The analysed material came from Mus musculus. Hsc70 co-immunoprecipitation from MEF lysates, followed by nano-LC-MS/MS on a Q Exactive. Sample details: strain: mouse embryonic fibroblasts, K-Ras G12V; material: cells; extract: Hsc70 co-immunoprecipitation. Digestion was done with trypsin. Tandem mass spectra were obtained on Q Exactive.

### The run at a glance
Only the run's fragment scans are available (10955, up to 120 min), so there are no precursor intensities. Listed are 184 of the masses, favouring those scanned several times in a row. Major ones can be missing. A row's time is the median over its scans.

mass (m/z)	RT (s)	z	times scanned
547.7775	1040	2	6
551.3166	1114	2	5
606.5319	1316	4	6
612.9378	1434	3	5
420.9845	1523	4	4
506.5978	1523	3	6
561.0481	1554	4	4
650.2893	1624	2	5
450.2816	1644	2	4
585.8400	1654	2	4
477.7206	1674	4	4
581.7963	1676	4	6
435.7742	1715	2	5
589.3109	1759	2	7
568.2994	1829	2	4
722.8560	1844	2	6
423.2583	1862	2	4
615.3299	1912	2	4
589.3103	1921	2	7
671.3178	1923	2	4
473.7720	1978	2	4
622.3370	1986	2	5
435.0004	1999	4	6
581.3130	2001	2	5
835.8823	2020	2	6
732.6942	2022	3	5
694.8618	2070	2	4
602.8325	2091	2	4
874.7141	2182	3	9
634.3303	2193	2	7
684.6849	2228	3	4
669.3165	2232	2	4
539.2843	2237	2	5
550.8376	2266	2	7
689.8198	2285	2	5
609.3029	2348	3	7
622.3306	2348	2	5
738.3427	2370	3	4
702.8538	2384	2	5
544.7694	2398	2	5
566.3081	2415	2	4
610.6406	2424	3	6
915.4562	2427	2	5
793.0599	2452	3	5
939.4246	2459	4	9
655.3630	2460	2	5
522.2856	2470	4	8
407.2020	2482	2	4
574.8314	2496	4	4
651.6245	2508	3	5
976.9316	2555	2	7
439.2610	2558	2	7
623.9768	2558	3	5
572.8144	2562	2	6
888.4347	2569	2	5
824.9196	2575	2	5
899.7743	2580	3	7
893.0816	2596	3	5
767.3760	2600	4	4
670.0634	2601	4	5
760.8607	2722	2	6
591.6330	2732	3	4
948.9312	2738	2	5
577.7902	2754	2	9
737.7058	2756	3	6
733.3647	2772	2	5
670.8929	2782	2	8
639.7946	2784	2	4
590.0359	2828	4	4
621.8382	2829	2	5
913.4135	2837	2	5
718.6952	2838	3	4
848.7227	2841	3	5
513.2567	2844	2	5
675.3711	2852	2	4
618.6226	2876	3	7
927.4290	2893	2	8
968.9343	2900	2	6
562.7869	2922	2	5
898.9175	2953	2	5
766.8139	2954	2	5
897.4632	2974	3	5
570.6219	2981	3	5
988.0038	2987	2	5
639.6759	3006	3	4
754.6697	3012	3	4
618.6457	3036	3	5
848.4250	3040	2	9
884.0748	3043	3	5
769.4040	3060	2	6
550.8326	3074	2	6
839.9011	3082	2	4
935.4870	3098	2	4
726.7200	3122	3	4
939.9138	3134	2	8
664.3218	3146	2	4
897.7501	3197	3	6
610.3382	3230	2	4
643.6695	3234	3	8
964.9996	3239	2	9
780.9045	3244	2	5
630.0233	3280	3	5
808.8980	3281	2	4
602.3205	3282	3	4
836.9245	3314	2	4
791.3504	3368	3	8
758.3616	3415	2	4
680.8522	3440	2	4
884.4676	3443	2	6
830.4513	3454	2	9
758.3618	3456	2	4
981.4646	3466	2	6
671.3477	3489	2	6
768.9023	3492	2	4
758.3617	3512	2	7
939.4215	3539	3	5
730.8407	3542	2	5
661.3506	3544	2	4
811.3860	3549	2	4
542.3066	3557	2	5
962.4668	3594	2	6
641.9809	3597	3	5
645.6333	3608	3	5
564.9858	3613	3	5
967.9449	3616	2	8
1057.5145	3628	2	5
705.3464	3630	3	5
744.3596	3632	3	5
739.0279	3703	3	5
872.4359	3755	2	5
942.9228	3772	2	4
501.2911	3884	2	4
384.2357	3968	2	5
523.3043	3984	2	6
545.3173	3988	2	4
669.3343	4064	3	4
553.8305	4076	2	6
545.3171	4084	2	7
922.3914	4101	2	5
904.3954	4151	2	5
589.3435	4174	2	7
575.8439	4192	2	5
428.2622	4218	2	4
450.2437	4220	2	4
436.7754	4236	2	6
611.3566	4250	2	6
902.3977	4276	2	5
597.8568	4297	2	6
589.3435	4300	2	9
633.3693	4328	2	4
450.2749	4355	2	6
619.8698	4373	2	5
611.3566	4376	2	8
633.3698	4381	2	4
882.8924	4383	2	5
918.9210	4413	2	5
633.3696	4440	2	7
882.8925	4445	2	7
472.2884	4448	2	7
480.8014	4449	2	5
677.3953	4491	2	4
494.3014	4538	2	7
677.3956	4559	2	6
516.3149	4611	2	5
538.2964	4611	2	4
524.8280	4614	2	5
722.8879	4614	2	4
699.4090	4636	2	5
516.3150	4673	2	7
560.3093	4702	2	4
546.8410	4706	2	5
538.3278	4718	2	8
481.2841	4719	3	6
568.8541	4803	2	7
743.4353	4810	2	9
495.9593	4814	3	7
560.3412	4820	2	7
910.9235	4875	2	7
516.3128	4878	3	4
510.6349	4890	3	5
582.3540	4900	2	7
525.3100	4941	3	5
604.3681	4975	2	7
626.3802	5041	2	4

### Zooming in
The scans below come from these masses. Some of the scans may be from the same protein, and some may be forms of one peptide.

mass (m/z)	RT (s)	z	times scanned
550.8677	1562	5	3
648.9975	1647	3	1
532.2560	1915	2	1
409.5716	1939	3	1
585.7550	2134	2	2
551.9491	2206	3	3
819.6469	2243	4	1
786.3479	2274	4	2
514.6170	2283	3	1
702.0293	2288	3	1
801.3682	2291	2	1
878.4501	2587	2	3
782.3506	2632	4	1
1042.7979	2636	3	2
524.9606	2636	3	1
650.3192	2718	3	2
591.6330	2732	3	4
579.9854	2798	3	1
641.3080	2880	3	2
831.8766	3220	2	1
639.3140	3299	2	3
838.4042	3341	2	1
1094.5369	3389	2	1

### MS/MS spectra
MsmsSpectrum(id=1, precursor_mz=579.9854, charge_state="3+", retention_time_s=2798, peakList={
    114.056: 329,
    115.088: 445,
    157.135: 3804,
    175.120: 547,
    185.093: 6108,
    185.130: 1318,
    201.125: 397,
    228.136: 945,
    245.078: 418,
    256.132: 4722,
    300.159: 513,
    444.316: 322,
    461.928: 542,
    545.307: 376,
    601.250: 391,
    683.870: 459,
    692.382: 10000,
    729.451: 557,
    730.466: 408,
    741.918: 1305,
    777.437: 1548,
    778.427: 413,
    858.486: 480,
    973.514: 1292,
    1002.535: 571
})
Leading candidate: [Acetyl]-AAAVPQRAWTVEQLR (almost certain)
Protein: Peptidyl-prolyl cis-trans isomerase FKBP3 (Fkbp3, Q62446)
Ion assignments: 114.056 = b1 | 175.120 = y1 | 185.093 = b2 | 201.125 = int TV | 228.136 = a3 | 256.132 = b3 | 545.307 = y4 | 683.870 = y11-NH3^2+ | 692.382 = y11^2+ | 741.918 = y12^2+ | 777.437 = y13^2+ | 1002.535 = y8

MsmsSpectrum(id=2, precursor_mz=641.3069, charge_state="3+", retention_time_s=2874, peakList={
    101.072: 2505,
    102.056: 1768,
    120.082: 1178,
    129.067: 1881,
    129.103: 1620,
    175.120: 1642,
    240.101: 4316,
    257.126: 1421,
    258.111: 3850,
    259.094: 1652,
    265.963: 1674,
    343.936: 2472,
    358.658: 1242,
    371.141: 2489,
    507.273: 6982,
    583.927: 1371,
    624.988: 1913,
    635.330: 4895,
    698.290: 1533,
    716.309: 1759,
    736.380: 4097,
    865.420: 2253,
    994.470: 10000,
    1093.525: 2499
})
Leading candidate: EQMAQQLVEETQGFQR (almost certain)
Protein: Plectin (Plec, Q9QXS1)
Ion assignments: 101.072 = imm. Q | 102.056 = a1 | 120.082 = imm. F | 175.120 = y1 | 240.101 = b2-H2O | 257.126 = int QQ | 258.111 = b2 | 259.094 = int EE | 371.141 = b3-H2O | 507.273 = y4 | 635.330 = y5 | 716.309 = b6 | 736.380 = y6 | 865.420 = y7 | 994.470 = y8

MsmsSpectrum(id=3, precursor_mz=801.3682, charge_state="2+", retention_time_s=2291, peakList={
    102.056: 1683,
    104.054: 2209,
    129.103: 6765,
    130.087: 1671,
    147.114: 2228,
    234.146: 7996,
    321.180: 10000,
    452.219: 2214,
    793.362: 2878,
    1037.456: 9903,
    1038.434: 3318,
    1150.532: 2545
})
Leading candidate: QFRTEMEDLMSSK (almost certain)
Protein: Myosin-9 (Myh9, Q8VDD5)
Ion assignments: 102.056 = imm. E | 104.054 = imm. M | 129.103 = y1-H2O | 130.087 = y1-NH3 | 147.114 = y1 | 234.146 = y2 | 321.180 = y3 | 452.219 = y4 | 793.362 = b6 | 1037.456 = b8 | 1150.532 = b9

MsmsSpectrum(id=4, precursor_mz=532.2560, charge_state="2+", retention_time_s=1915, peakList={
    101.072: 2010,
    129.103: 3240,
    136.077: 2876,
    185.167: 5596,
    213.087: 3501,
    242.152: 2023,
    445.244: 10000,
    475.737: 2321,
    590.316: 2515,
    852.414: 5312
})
Leading candidate: GGPDFSNLEK (about even)
Protein: NudC domain-containing protein 2 (Nudcd2, Q9CQ48), if the peptide is right
Ion assignments: 129.103 = y1-H2O | 590.316 = y5 | 852.414 = y7

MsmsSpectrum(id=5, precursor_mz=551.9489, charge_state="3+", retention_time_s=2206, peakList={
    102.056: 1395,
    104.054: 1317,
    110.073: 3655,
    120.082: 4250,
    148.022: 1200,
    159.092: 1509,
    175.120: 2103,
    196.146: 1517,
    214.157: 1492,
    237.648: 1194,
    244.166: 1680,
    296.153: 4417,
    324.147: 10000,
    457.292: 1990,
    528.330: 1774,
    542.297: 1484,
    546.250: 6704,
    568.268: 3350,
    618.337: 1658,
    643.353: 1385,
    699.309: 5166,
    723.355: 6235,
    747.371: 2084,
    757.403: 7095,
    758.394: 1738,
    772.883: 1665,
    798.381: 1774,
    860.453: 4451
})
Leading candidate: HWPFMVVNDAGRPK (almost certain)
Protein: Heat shock cognate 71 kDa protein (Hspa8, P63017)
Ion assignments: 104.054 = imm. M | 110.073 = imm. H | 120.082 = imm. F | 159.092 = imm. W | 244.166 = y2 | 296.153 = a2 | 324.147 = b2 | 457.292 = y4 | 528.330 = y5 | 568.268 = b4 | 643.353 = y6 | 699.309 = b5 | 757.403 = y7 | 798.381 = b6

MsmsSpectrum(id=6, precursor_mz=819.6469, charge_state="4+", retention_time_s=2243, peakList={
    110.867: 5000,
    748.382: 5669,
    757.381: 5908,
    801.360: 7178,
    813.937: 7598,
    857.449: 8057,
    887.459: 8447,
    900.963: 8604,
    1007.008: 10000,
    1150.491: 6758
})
Leading candidate: ATGRRPPSQSLTSSSLSSPDIFDSPSPEEDK (about even)
Protein: SH3 domain-containing kinase-binding protein 1 (Sh3kbp1, Q8R550), if the peptide is right
Ion assignments: 748.382 = b15-H2O^2+ | 757.381 = b15^2+ | 801.360 = y7 | 813.937 = b16^2+ | 857.449 = b17^2+ | 900.963 = b18^2+ | 1007.008 = b20^2+ | 1150.491 = y10

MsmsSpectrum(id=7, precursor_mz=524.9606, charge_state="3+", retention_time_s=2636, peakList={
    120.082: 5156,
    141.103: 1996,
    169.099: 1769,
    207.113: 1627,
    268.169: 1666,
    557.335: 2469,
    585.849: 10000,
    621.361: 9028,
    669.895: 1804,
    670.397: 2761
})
Leading candidate: FSPAGPILSIRVC[Carbamidomethyl]R (highly likely)
Protein: Polyadenylate-binding protein 1 (Pabpc1, P29341)
Ion assignments: 120.082 = imm. F | 207.113 = a2 | 557.335 = y9^2+ | 585.849 = y10^2+ | 621.361 = y11^2+ | 669.895 = y12^2+ | 670.397 = y12^2+ isotope

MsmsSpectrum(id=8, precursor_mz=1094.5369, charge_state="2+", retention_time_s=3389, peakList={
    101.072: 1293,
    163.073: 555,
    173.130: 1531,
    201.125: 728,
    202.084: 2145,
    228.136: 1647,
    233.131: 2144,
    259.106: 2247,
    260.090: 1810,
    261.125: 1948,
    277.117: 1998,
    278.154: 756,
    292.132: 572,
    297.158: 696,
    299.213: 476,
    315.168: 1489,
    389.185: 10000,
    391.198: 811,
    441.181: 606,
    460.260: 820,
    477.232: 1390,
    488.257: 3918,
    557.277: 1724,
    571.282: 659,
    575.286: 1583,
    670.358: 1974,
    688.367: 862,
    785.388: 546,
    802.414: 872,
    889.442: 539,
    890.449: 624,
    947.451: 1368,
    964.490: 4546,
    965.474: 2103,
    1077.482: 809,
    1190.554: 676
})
Leading candidate: unassigned

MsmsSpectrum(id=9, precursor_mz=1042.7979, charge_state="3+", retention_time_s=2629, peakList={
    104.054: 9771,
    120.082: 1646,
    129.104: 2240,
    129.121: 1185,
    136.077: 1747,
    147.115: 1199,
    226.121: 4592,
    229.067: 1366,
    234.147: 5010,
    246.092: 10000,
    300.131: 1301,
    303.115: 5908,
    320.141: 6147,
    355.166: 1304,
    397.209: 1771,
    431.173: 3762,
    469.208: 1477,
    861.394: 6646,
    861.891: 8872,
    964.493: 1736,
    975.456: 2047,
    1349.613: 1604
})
Leading candidate: MNGQPQENYKNTPPTMDTDGSYFLYSK (highly likely)
Ion assignments: 104.054 = imm. M | 120.082 = imm. F | 129.104 = y1-H2O | 136.077 = imm. Y | 147.115 = y1 | 226.121 = int QP | 229.067 = b2-NH3 | 234.147 = y2 | 246.092 = b2 | 300.131 = int NGQ | 303.115 = b3 | 355.166 = int PQE | 397.209 = y3 | 431.173 = b4 | 469.208 = int PQEN | 861.394 = y15^2+ | 861.891 = y15^2+ isotope | 964.493 = y8

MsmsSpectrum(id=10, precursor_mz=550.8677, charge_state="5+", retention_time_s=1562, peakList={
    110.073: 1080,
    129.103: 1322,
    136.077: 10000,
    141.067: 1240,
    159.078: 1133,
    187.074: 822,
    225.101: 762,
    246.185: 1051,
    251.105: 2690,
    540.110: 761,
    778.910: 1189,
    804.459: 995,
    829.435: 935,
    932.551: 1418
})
Leading candidate: ADYESHNLYTC[Carbamidomethyl]EVVHKTSSSPVVK (highly likely)
Ion assignments: 110.073 = imm. H | 129.103 = y1-H2O | 136.077 = imm. Y | 159.078 = a2 | 187.074 = b2 | 225.101 = int SH | 246.185 = y2 | 778.910 = y14^2+ | 804.459 = y8 | 829.435 = y15^2+ | 932.551 = y9

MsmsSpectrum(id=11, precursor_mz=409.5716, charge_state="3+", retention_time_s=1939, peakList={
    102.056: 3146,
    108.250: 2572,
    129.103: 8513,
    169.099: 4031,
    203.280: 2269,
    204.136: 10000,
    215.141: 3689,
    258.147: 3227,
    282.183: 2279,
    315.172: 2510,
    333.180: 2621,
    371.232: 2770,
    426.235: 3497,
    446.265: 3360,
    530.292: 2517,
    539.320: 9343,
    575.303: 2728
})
Leading candidate: KEPALLELEGK (almost certain)
Protein: Adenylyl cyclase-associated protein 1 (Cap1, P40124)
Ion assignments: 102.056 = imm. E | 129.103 = y1-H2O | 169.099 = b3-H2O^2+ | 204.136 = y2 | 258.147 = b2 | 282.183 = int PAL | 315.172 = y3-H2O | 333.180 = y3 | 426.235 = b4 | 446.265 = y4 | 539.320 = b5 | 575.303 = y5

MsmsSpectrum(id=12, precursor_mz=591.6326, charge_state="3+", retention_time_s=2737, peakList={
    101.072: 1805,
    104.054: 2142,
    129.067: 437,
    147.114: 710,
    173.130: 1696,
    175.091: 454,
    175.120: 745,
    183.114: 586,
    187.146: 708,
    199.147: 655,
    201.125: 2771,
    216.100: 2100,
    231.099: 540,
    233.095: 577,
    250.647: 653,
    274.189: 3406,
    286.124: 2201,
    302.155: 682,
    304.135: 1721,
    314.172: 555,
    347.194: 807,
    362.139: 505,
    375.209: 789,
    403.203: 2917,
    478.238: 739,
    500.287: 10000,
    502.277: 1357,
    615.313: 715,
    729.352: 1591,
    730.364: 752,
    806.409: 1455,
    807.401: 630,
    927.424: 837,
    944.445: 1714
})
Leading candidate: VTCVVVDISQNDPEVR (almost certain)
Ion assignments: 101.072 = imm. Q | 173.130 = a2 | 175.120 = y1 | 183.114 = b2-H2O | 199.147 = int VV | 201.125 = b2 | 216.100 = int SQ | 250.647 = y4^2+ | 274.189 = y2 | 286.124 = b3-H2O | 302.155 = int CVV | 304.135 = b3 | 314.172 = int VVD | 375.209 = a4 | 403.203 = b4 | 500.287 = y4 | 502.277 = b5 | 615.313 = y5 | 729.352 = y6 | 927.424 = y8-NH3 | 944.445 = y8

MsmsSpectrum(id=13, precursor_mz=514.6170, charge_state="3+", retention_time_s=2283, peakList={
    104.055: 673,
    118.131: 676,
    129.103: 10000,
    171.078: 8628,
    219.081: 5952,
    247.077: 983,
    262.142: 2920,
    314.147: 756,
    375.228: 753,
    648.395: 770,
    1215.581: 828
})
Leading candidate: DMANQVKAPLVLKD (about even)
Protein: Parkinson disease protein 7 homolog (Park7, Q99LX0), if the peptide is right
Ion assignments: 104.055 = imm. M | 219.081 = a2 | 247.077 = b2 | 262.142 = y2 | 314.147 = int ANQ | 375.228 = y3 | 648.395 = y12^2+

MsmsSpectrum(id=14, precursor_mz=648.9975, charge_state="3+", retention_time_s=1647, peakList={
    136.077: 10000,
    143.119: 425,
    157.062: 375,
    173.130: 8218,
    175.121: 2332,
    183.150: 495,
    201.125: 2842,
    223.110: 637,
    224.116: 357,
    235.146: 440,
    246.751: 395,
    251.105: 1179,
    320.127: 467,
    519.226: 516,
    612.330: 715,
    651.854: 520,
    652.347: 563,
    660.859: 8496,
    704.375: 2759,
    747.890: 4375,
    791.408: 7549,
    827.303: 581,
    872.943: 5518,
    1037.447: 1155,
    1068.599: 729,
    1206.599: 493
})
Leading candidate: SLYSSSPGGAYVTRSSAVR (highly likely)
Protein: Vimentin (Vim, P20152)
Ion assignments: 136.077 = imm. Y | 173.130 = a2 | 175.121 = y1 | 201.125 = b2 | 223.110 = int YS-CO | 251.105 = int YS | 612.330 = y12^2+ | 651.854 = y13-H2O^2+ | 652.347 = y13-NH3^2+ | 660.859 = y13^2+ | 704.375 = y14^2+ | 747.890 = y15^2+ | 791.408 = y16^2+ | 872.943 = y17^2+

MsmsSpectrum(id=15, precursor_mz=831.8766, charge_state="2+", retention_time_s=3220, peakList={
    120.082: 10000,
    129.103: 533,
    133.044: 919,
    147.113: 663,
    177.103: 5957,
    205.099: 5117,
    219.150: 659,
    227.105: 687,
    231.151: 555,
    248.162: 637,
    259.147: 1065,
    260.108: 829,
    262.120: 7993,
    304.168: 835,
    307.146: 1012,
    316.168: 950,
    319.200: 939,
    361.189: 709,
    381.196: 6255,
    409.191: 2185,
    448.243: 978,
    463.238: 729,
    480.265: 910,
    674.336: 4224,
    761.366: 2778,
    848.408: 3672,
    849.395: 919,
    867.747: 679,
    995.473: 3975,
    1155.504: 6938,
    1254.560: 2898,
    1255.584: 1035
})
Leading candidate: GFGFVC[Carbamidomethyl]FSSPEEATK (almost certain)
Protein: Polyadenylate-binding protein 1 (Pabpc1, P29341) (or a close relative)
Ion assignments: 120.082 = imm. F | 129.103 = y1-H2O | 133.044 = imm. C(cam) | 147.113 = y1 | 177.103 = a2 | 205.099 = b2 | 227.105 = int PE | 248.162 = y2 | 260.108 = int VC[Carbamidomethyl] | 262.120 = b3 | 304.168 = int GFV | 319.200 = y3 | 381.196 = y7^2+ | 409.191 = b4 | 448.243 = y4 | 674.336 = y6 | 761.366 = y7 | 848.408 = y8 | 995.473 = y9 | 1155.504 = y10 | 1254.560 = y11

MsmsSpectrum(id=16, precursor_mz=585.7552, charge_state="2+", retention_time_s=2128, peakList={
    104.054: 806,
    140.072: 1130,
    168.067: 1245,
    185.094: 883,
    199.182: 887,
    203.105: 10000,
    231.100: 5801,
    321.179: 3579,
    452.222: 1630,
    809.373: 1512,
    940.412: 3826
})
Leading candidate: TEMEDLMSSK (highly likely)
Protein: Myosin-9 (Myh9, Q8VDD5)
Ion assignments: 104.054 = imm. M | 203.105 = a2 | 231.100 = b2 | 321.179 = y3 | 452.222 = y4 | 809.373 = y7 | 940.412 = y8

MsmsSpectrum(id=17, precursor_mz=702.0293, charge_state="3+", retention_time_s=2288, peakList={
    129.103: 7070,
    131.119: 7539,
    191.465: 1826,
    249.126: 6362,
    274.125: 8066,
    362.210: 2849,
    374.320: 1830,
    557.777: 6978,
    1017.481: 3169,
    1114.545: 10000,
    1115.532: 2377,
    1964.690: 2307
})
Leading candidate: LC[Carbamidomethyl]TFILKNPPENSDIGTGK (about even)
Protein: Eukaryotic translation initiation factor 5 (Eif5, P59325), if the peptide is right
Ion assignments: 129.103 = y1-H2O | 249.126 = int TF | 274.125 = b2 | 362.210 = y4 | 557.777 = y11^2+ | 1017.481 = y10 | 1114.545 = y11

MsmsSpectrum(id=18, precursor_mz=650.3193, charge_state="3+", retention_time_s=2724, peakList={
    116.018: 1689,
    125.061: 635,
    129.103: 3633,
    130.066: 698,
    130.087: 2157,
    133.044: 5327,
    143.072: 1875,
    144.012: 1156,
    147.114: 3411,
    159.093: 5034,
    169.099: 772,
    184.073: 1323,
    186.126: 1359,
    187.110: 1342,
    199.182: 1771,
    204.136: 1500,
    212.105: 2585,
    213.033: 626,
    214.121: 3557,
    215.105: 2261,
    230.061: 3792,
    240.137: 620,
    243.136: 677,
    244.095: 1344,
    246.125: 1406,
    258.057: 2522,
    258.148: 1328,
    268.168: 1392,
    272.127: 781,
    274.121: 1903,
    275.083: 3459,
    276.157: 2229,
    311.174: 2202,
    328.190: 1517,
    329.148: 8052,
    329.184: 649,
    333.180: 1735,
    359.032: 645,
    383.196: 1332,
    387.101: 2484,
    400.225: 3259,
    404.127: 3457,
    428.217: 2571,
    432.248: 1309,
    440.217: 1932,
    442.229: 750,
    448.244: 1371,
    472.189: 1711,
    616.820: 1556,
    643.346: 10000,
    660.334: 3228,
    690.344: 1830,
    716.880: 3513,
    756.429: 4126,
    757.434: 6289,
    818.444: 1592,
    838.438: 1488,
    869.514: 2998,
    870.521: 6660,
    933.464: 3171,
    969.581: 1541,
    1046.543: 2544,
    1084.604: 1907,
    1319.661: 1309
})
Leading candidate: C[Carbamidomethyl]NEIISWLDKNQTAEK (almost certain)
Protein: Heat shock cognate 71 kDa protein (Hspa8, P63017)
Ion assignments: 129.103 = y1-H2O | 130.066 = y2-NH3^2+ | 130.087 = y1-NH3 | 133.044 = a1 | 147.114 = y1 | 159.093 = imm. W | 258.057 = b2-NH3 | 258.148 = y2-H2O | 275.083 = b2 | 276.157 = y2 | 329.184 = y3-H2O | 387.101 = b3-NH3 | 404.127 = b3 | 448.244 = y4 | 616.820 = y10^2+ | 660.334 = y11^2+ | 690.344 = y6 | 716.880 = y12^2+ | 818.444 = y7 | 933.464 = y8 | 1046.543 = y9 | 1319.661 = y11

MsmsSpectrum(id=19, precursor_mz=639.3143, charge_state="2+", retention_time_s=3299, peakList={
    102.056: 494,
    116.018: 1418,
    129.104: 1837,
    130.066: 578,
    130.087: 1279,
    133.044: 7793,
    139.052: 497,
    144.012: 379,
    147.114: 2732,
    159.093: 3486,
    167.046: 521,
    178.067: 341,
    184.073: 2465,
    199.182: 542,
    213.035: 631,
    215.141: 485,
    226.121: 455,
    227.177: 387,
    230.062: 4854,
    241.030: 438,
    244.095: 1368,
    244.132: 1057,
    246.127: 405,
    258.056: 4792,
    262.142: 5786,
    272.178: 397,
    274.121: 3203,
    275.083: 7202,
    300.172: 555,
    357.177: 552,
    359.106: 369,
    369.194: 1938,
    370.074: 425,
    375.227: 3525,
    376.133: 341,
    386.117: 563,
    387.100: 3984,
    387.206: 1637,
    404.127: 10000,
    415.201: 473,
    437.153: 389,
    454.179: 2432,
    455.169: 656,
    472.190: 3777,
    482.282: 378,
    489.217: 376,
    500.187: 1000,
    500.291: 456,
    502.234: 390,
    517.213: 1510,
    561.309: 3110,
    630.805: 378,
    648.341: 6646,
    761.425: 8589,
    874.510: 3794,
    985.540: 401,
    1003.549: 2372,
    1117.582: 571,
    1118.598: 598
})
Compared with scan 18, the neutral mass is about 671.32 Da lighter. The peaks in common include scan 18's b2, b3 and y1. Moved by the same mass: that scan's y8 to 262.142 (y2 here), y9 to 375.227 (y3 here), y11 to 648.341 (y5 here).
Leading candidate: C[Carbamidomethyl]NEIISWLDK (almost certain)
Protein: Heat shock cognate 71 kDa protein (Hspa8, P63017)
Ion assignments: 102.056 = imm. E | 129.104 = y1-H2O | 130.087 = y1-NH3 | 133.044 = a1 | 147.114 = y1 | 159.093 = imm. W | 199.182 = int II-CO | 227.177 = int II | 244.095 = int NE | 244.132 = y2-H2O | 246.127 = int SW-CO | 258.056 = b2-NH3 | 262.142 = y2 | 272.178 = int WL-CO | 274.121 = int SW | 275.083 = b2 | 300.172 = int WL | 357.177 = int NEI | 369.194 = int ISW-H2O | 375.227 = y3 | 376.133 = a3 | 386.117 = b3-H2O | 387.100 = b3-NH3 | 387.206 = int ISW | 404.127 = b3 | 415.201 = int WLD | 489.217 = a4 | 500.187 = b4-NH3 | 500.291 = int IISW | 502.234 = int SWLD | 517.213 = b4 | 561.309 = y4 | 630.805 = prec-NH3^2+ | 648.341 = y5 | 761.425 = y6 | 874.510 = y7 | 985.540 = y8-H2O | 1003.549 = y8

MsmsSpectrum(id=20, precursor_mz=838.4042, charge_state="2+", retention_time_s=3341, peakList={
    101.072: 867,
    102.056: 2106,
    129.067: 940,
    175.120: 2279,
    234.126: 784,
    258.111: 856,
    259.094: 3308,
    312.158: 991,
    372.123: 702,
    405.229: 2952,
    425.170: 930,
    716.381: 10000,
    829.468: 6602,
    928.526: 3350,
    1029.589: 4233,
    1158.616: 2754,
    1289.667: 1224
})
Leading candidate: GAEEMETVIPVDVMR (almost certain)
Protein: Parkinson disease protein 7 homolog (Park7, Q99LX0)
Ion assignments: 101.072 = a2 | 102.056 = imm. E | 129.067 = b2 | 175.120 = y1 | 258.111 = b3 | 259.094 = int EE | 312.158 = int PVD | 405.229 = y3 | 716.381 = y6 | 829.468 = y7 | 928.526 = y8 | 1029.589 = y9 | 1158.616 = y10 | 1289.667 = y11

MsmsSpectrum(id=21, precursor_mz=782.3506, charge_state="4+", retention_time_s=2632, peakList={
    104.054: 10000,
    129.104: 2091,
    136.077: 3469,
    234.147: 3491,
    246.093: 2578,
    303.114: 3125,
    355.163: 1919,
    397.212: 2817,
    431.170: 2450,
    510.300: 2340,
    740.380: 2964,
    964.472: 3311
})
Same neutral mass as scan 9, at another charge and at about the same time. Recurring here: that scan's b2, b3, b4, y2, y3 and y8.
Leading candidate: MNGQPQENYKNTPPTMDTDGSYFLYSK (highly likely)
Ion assignments: 104.054 = imm. M | 129.104 = y1-H2O | 136.077 = imm. Y | 234.147 = y2 | 246.093 = b2 | 303.114 = b3 | 355.163 = int PQE | 397.212 = y3 | 431.170 = b4 | 510.300 = y4 | 964.472 = y8

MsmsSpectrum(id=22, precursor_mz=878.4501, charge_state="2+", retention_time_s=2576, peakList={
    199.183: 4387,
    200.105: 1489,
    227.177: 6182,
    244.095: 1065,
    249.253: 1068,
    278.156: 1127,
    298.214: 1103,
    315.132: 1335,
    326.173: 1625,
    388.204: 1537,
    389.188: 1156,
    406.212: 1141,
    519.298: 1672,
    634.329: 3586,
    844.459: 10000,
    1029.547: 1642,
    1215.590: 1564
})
Leading candidate: ILAQDGEGQPIDIQMK (almost certain)
Protein: Filamin-B (Flnb, Q80X90)
Ion assignments: 199.183 = a2 | 200.105 = int AQ | 227.177 = b2 | 244.095 = int QD | 278.156 = y2 | 298.214 = b3 | 315.132 = int AQD | 326.173 = int PID | 388.204 = y3-H2O | 389.188 = y3-NH3 | 406.212 = y3 | 519.298 = y4 | 634.329 = y5 | 844.459 = y7 | 1029.547 = y9

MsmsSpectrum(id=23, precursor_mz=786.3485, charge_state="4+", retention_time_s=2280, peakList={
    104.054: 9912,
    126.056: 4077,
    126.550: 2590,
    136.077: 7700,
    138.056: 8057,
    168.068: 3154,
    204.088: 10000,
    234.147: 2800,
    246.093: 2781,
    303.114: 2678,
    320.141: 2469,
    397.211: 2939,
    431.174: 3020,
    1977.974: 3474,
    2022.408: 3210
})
Against scan 21, the neutral mass is about 15.99 Da heavier. Shared peaks include that scan's b2, b3, b4, y2 and y3.
Leading candidate: MNGQPQENYKNTPPTM[Oxidation]DTDGSYFLYSK (about even)
Ion assignments: 104.054 = imm. M | 136.077 = imm. Y | 234.147 = y2 | 246.093 = b2 | 303.114 = b3 | 397.211 = y3 | 431.174 = b4

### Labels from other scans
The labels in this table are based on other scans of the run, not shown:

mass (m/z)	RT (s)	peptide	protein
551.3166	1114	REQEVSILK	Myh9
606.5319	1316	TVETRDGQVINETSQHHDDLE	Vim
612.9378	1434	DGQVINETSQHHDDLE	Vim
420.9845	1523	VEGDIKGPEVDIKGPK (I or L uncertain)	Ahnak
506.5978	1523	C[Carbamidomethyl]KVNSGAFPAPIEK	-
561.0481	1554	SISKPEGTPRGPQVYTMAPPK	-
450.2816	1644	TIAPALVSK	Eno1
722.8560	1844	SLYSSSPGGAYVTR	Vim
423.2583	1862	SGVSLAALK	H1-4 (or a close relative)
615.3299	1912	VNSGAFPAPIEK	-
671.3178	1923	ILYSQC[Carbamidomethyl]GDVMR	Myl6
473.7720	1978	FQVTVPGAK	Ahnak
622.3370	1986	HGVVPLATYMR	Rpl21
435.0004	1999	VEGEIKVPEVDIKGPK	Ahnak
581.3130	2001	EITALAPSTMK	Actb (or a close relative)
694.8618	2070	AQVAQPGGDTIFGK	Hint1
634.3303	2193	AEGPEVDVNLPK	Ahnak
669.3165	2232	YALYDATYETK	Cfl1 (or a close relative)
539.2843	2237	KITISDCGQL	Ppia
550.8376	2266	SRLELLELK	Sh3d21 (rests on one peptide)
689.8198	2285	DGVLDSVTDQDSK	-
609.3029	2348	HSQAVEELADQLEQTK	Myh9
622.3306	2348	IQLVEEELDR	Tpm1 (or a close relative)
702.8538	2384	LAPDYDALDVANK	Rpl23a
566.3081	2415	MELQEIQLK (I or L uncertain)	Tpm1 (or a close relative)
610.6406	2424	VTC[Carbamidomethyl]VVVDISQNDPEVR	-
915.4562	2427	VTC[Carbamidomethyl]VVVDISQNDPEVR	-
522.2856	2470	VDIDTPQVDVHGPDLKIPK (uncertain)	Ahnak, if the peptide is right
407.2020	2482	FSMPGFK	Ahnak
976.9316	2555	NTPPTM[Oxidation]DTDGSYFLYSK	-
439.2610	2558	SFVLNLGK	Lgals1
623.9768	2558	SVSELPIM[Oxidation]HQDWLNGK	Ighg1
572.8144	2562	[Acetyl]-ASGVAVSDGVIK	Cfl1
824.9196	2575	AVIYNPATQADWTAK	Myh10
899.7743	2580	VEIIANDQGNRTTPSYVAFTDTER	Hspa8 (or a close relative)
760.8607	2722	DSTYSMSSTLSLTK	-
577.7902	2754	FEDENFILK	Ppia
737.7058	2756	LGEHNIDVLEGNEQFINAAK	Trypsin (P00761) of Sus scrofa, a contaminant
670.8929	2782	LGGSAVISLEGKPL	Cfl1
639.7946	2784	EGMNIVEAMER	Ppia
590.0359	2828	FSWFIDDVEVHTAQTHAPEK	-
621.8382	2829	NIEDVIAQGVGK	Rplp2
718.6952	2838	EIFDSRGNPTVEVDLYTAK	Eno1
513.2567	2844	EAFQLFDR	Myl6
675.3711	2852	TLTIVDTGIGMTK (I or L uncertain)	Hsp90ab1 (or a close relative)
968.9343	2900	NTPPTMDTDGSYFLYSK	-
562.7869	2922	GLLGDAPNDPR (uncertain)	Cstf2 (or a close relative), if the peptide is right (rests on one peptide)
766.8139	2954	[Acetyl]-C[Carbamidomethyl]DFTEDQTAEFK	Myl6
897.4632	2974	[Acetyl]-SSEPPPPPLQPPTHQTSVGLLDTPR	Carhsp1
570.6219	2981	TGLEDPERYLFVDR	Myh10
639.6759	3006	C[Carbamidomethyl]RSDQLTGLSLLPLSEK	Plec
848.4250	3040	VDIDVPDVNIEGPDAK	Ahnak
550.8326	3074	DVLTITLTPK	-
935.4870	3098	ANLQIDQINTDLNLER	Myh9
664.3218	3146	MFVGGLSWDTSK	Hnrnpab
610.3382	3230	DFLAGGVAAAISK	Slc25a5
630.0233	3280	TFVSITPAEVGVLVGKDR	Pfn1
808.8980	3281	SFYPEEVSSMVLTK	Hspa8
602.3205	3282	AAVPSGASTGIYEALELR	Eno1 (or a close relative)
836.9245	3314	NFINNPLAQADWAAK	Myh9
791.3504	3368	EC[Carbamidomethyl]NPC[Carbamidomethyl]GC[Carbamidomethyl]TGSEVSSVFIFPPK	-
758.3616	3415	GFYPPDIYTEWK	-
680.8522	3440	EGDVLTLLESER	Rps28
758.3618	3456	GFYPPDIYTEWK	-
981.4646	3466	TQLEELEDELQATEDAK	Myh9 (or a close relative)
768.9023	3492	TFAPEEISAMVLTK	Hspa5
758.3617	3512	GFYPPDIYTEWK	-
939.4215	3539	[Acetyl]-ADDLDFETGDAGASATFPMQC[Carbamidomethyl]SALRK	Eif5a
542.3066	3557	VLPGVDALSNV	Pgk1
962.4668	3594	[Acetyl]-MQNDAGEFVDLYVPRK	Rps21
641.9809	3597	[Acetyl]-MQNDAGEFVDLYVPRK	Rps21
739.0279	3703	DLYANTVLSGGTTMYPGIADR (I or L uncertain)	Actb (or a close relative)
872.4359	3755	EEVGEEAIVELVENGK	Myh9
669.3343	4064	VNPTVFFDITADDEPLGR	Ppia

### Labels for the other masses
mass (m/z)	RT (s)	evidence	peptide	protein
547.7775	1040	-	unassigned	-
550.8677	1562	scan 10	ADYESHNLYTC[Carbamidomethyl]EVVHKTSSSPVVK	-
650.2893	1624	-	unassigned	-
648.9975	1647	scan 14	SLYSSSPGGAYVTRSSAVR	Vim
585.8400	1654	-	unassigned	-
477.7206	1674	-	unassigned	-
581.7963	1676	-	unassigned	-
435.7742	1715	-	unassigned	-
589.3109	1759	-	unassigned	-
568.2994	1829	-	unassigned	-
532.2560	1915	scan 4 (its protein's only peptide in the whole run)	GGPDFSNLEK (uncertain)	Nudcd2, if the peptide is right (rests on one peptide)
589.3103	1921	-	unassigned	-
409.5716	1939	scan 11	KEPALLELEGK	Cap1
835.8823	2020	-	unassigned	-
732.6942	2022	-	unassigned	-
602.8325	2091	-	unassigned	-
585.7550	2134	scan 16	TEMEDLMSSK	Myh9
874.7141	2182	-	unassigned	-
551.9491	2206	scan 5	HWPFMVVNDAGRPK	Hspa8
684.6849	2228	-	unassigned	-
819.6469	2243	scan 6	ATGRRPPSQSLTSSSLSSPDIFDSPSPEEDK (uncertain)	Sh3kbp1, if the peptide is right
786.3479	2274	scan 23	MNGQPQENYKNTPPTM[Oxidation]DTDGSYFLYSK (uncertain)	-
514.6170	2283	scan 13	DMANQVKAPLVLKD (uncertain)	Park7, if the peptide is right
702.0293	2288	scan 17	LC[Carbamidomethyl]TFILKNPPENSDIGTGK (uncertain)	Eif5, if the peptide is right
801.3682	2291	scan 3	QFRTEMEDLMSSK	Myh9
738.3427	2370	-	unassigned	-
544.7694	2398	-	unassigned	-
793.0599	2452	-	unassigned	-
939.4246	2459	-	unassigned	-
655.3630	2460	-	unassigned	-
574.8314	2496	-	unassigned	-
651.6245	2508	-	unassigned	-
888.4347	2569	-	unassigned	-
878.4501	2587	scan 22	ILAQDGEGQPIDIQMK	Flnb
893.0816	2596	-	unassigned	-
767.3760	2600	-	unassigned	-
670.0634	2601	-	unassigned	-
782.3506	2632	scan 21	MNGQPQENYKNTPPTMDTDGSYFLYSK	-
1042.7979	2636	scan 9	MNGQPQENYKNTPPTMDTDGSYFLYSK	-
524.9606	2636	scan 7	FSPAGPILSIRVC[Carbamidomethyl]R	Pabpc1
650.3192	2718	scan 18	C[Carbamidomethyl]NEIISWLDKNQTAEK	Hspa8
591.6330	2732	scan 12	VTCVVVDISQNDPEVR	-
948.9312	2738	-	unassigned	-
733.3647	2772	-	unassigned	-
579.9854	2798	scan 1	[Acetyl]-AAAVPQRAWTVEQLR	Fkbp3
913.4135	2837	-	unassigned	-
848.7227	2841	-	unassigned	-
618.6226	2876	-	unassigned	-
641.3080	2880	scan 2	EQMAQQLVEETQGFQR	Plec
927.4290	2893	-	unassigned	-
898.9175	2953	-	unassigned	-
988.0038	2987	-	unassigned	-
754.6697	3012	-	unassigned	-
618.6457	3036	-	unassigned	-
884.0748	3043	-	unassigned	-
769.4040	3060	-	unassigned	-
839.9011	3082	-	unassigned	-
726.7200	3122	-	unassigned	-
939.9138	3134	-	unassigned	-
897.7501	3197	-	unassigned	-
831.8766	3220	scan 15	GFGFVC[Carbamidomethyl]FSSPEEATK	Pabpc1 (or a close relative)
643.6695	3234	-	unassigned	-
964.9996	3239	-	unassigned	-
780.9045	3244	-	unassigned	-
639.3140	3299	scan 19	C[Carbamidomethyl]NEIISWLDK	Hspa8
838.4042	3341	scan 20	GAEEMETVIPVDVMR	Park7
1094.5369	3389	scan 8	unassigned	-
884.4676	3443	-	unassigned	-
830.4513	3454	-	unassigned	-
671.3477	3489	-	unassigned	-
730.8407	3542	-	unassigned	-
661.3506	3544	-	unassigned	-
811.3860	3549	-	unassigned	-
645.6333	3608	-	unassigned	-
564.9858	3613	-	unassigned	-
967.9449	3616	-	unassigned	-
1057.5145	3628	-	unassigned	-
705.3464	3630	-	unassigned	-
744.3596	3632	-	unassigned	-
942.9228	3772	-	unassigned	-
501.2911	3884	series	probably a PEG-type polymer or detergent, one of a series 44.026 Da apart in neutral mass	-
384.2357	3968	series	probably a PEG-type polymer or detergent, one of a series 44.026 Da apart in neutral mass	-
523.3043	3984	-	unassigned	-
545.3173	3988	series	probably a PEG-type polymer or detergent, one of a series 44.026 Da apart in neutral mass	-
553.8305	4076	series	probably a PEG-type polymer or detergent, one of a series 44.026 Da apart in neutral mass	-
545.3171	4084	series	probably a PEG-type polymer or detergent, one of a series 44.026 Da apart in neutral mass	-
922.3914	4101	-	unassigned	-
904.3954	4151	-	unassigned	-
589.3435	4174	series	probably a PEG-type polymer or detergent, one of a series 44.026 Da apart in neutral mass	-
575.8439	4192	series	probably a PEG-type polymer or detergent, one of a series 44.026 Da apart in neutral mass	-
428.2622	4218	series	probably a PEG-type polymer or detergent, one of a series 44.026 Da apart in neutral mass	-
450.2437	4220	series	probably a PEG-type polymer or detergent, one of a series 44.026 Da apart in neutral mass	-
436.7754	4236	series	probably a PEG-type polymer or detergent, one of a series 44.026 Da apart in neutral mass	-
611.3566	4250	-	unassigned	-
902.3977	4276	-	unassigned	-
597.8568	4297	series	probably a PEG-type polymer or detergent, one of a series 44.026 Da apart in neutral mass	-
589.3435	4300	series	probably a PEG-type polymer or detergent, one of a series 44.026 Da apart in neutral mass	-
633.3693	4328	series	probably a PEG-type polymer or detergent, one of a series 44.026 Da apart in neutral mass	-
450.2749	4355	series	probably a PEG-type polymer or detergent, one of a series 44.026 Da apart in neutral mass	-
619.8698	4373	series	probably a PEG-type polymer or detergent, one of a series 44.026 Da apart in neutral mass	-
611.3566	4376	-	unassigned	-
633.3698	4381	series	probably a PEG-type polymer or detergent, one of a series 44.026 Da apart in neutral mass	-
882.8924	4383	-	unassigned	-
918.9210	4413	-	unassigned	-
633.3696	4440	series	probably a PEG-type polymer or detergent, one of a series 44.026 Da apart in neutral mass	-
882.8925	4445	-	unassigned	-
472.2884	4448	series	probably a PEG-type polymer or detergent, one of a series 44.026 Da apart in neutral mass	-
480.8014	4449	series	probably a PEG-type polymer or detergent, one of a series 44.026 Da apart in neutral mass	-
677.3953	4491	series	probably a PEG-type polymer or detergent, one of a series 44.026 Da apart in neutral mass	-
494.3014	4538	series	probably a PEG-type polymer or detergent, one of a series 44.026 Da apart in neutral mass	-
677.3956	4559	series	probably a PEG-type polymer or detergent, one of a series 44.026 Da apart in neutral mass	-
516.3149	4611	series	probably a PEG-type polymer or detergent, one of a series 44.026 Da apart in neutral mass	-
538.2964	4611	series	probably a PEG-type polymer or detergent, one of a series 44.026 Da apart in neutral mass	-
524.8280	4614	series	probably a PEG-type polymer or detergent, one of a series 44.026 Da apart in neutral mass	-
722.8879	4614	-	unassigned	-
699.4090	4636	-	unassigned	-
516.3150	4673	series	probably a PEG-type polymer or detergent, one of a series 44.026 Da apart in neutral mass	-
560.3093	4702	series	probably a PEG-type polymer or detergent, one of a series 44.026 Da apart in neutral mass	-
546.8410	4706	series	probably a PEG-type polymer or detergent, one of a series 44.026 Da apart in neutral mass	-
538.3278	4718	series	probably a PEG-type polymer or detergent, one of a series 44.026 Da apart in neutral mass	-
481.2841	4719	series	probably a PEG-type polymer or detergent, one of a series 44.026 Da apart in neutral mass	-
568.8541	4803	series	probably a PEG-type polymer or detergent, one of a series 44.026 Da apart in neutral mass	-
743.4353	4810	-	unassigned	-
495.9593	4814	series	probably a PEG-type polymer or detergent, one of a series 44.026 Da apart in neutral mass	-
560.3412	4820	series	probably a PEG-type polymer or detergent, one of a series 44.026 Da apart in neutral mass	-
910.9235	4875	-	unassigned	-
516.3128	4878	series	probably a PEG-type polymer or detergent, one of a series 44.026 Da apart in neutral mass	-
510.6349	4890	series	probably a PEG-type polymer or detergent, one of a series 44.026 Da apart in neutral mass	-
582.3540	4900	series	probably a PEG-type polymer or detergent, one of a series 44.026 Da apart in neutral mass	-
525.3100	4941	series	probably a PEG-type polymer or detergent, one of a series 44.026 Da apart in neutral mass	-
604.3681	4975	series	probably a PEG-type polymer or detergent, one of a series 44.026 Da apart in neutral mass	-
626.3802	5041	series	probably a PEG-type polymer or detergent, one of a series 44.026 Da apart in neutral mass	-

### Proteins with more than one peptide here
- Scans 3 and 16: 2 peptides of Myosin-9 (Myh9, Q8VDD5). These scans cover residues 1501-1513 of its 1960 residues.
- Scans 5, 18 and 19: 3 peptides of Heat shock cognate 71 kDa protein (Hspa8, P63017). These scans cover residues 89-102 and 574-589 of its 646 residues.
- Scans 7 and 15: 2 peptides of Polyadenylate-binding protein 1 (Pabpc1, P29341). These scans cover residues 31-44 and 334-348 of its 636 residues. 1 of the peptides could also come from a close relative.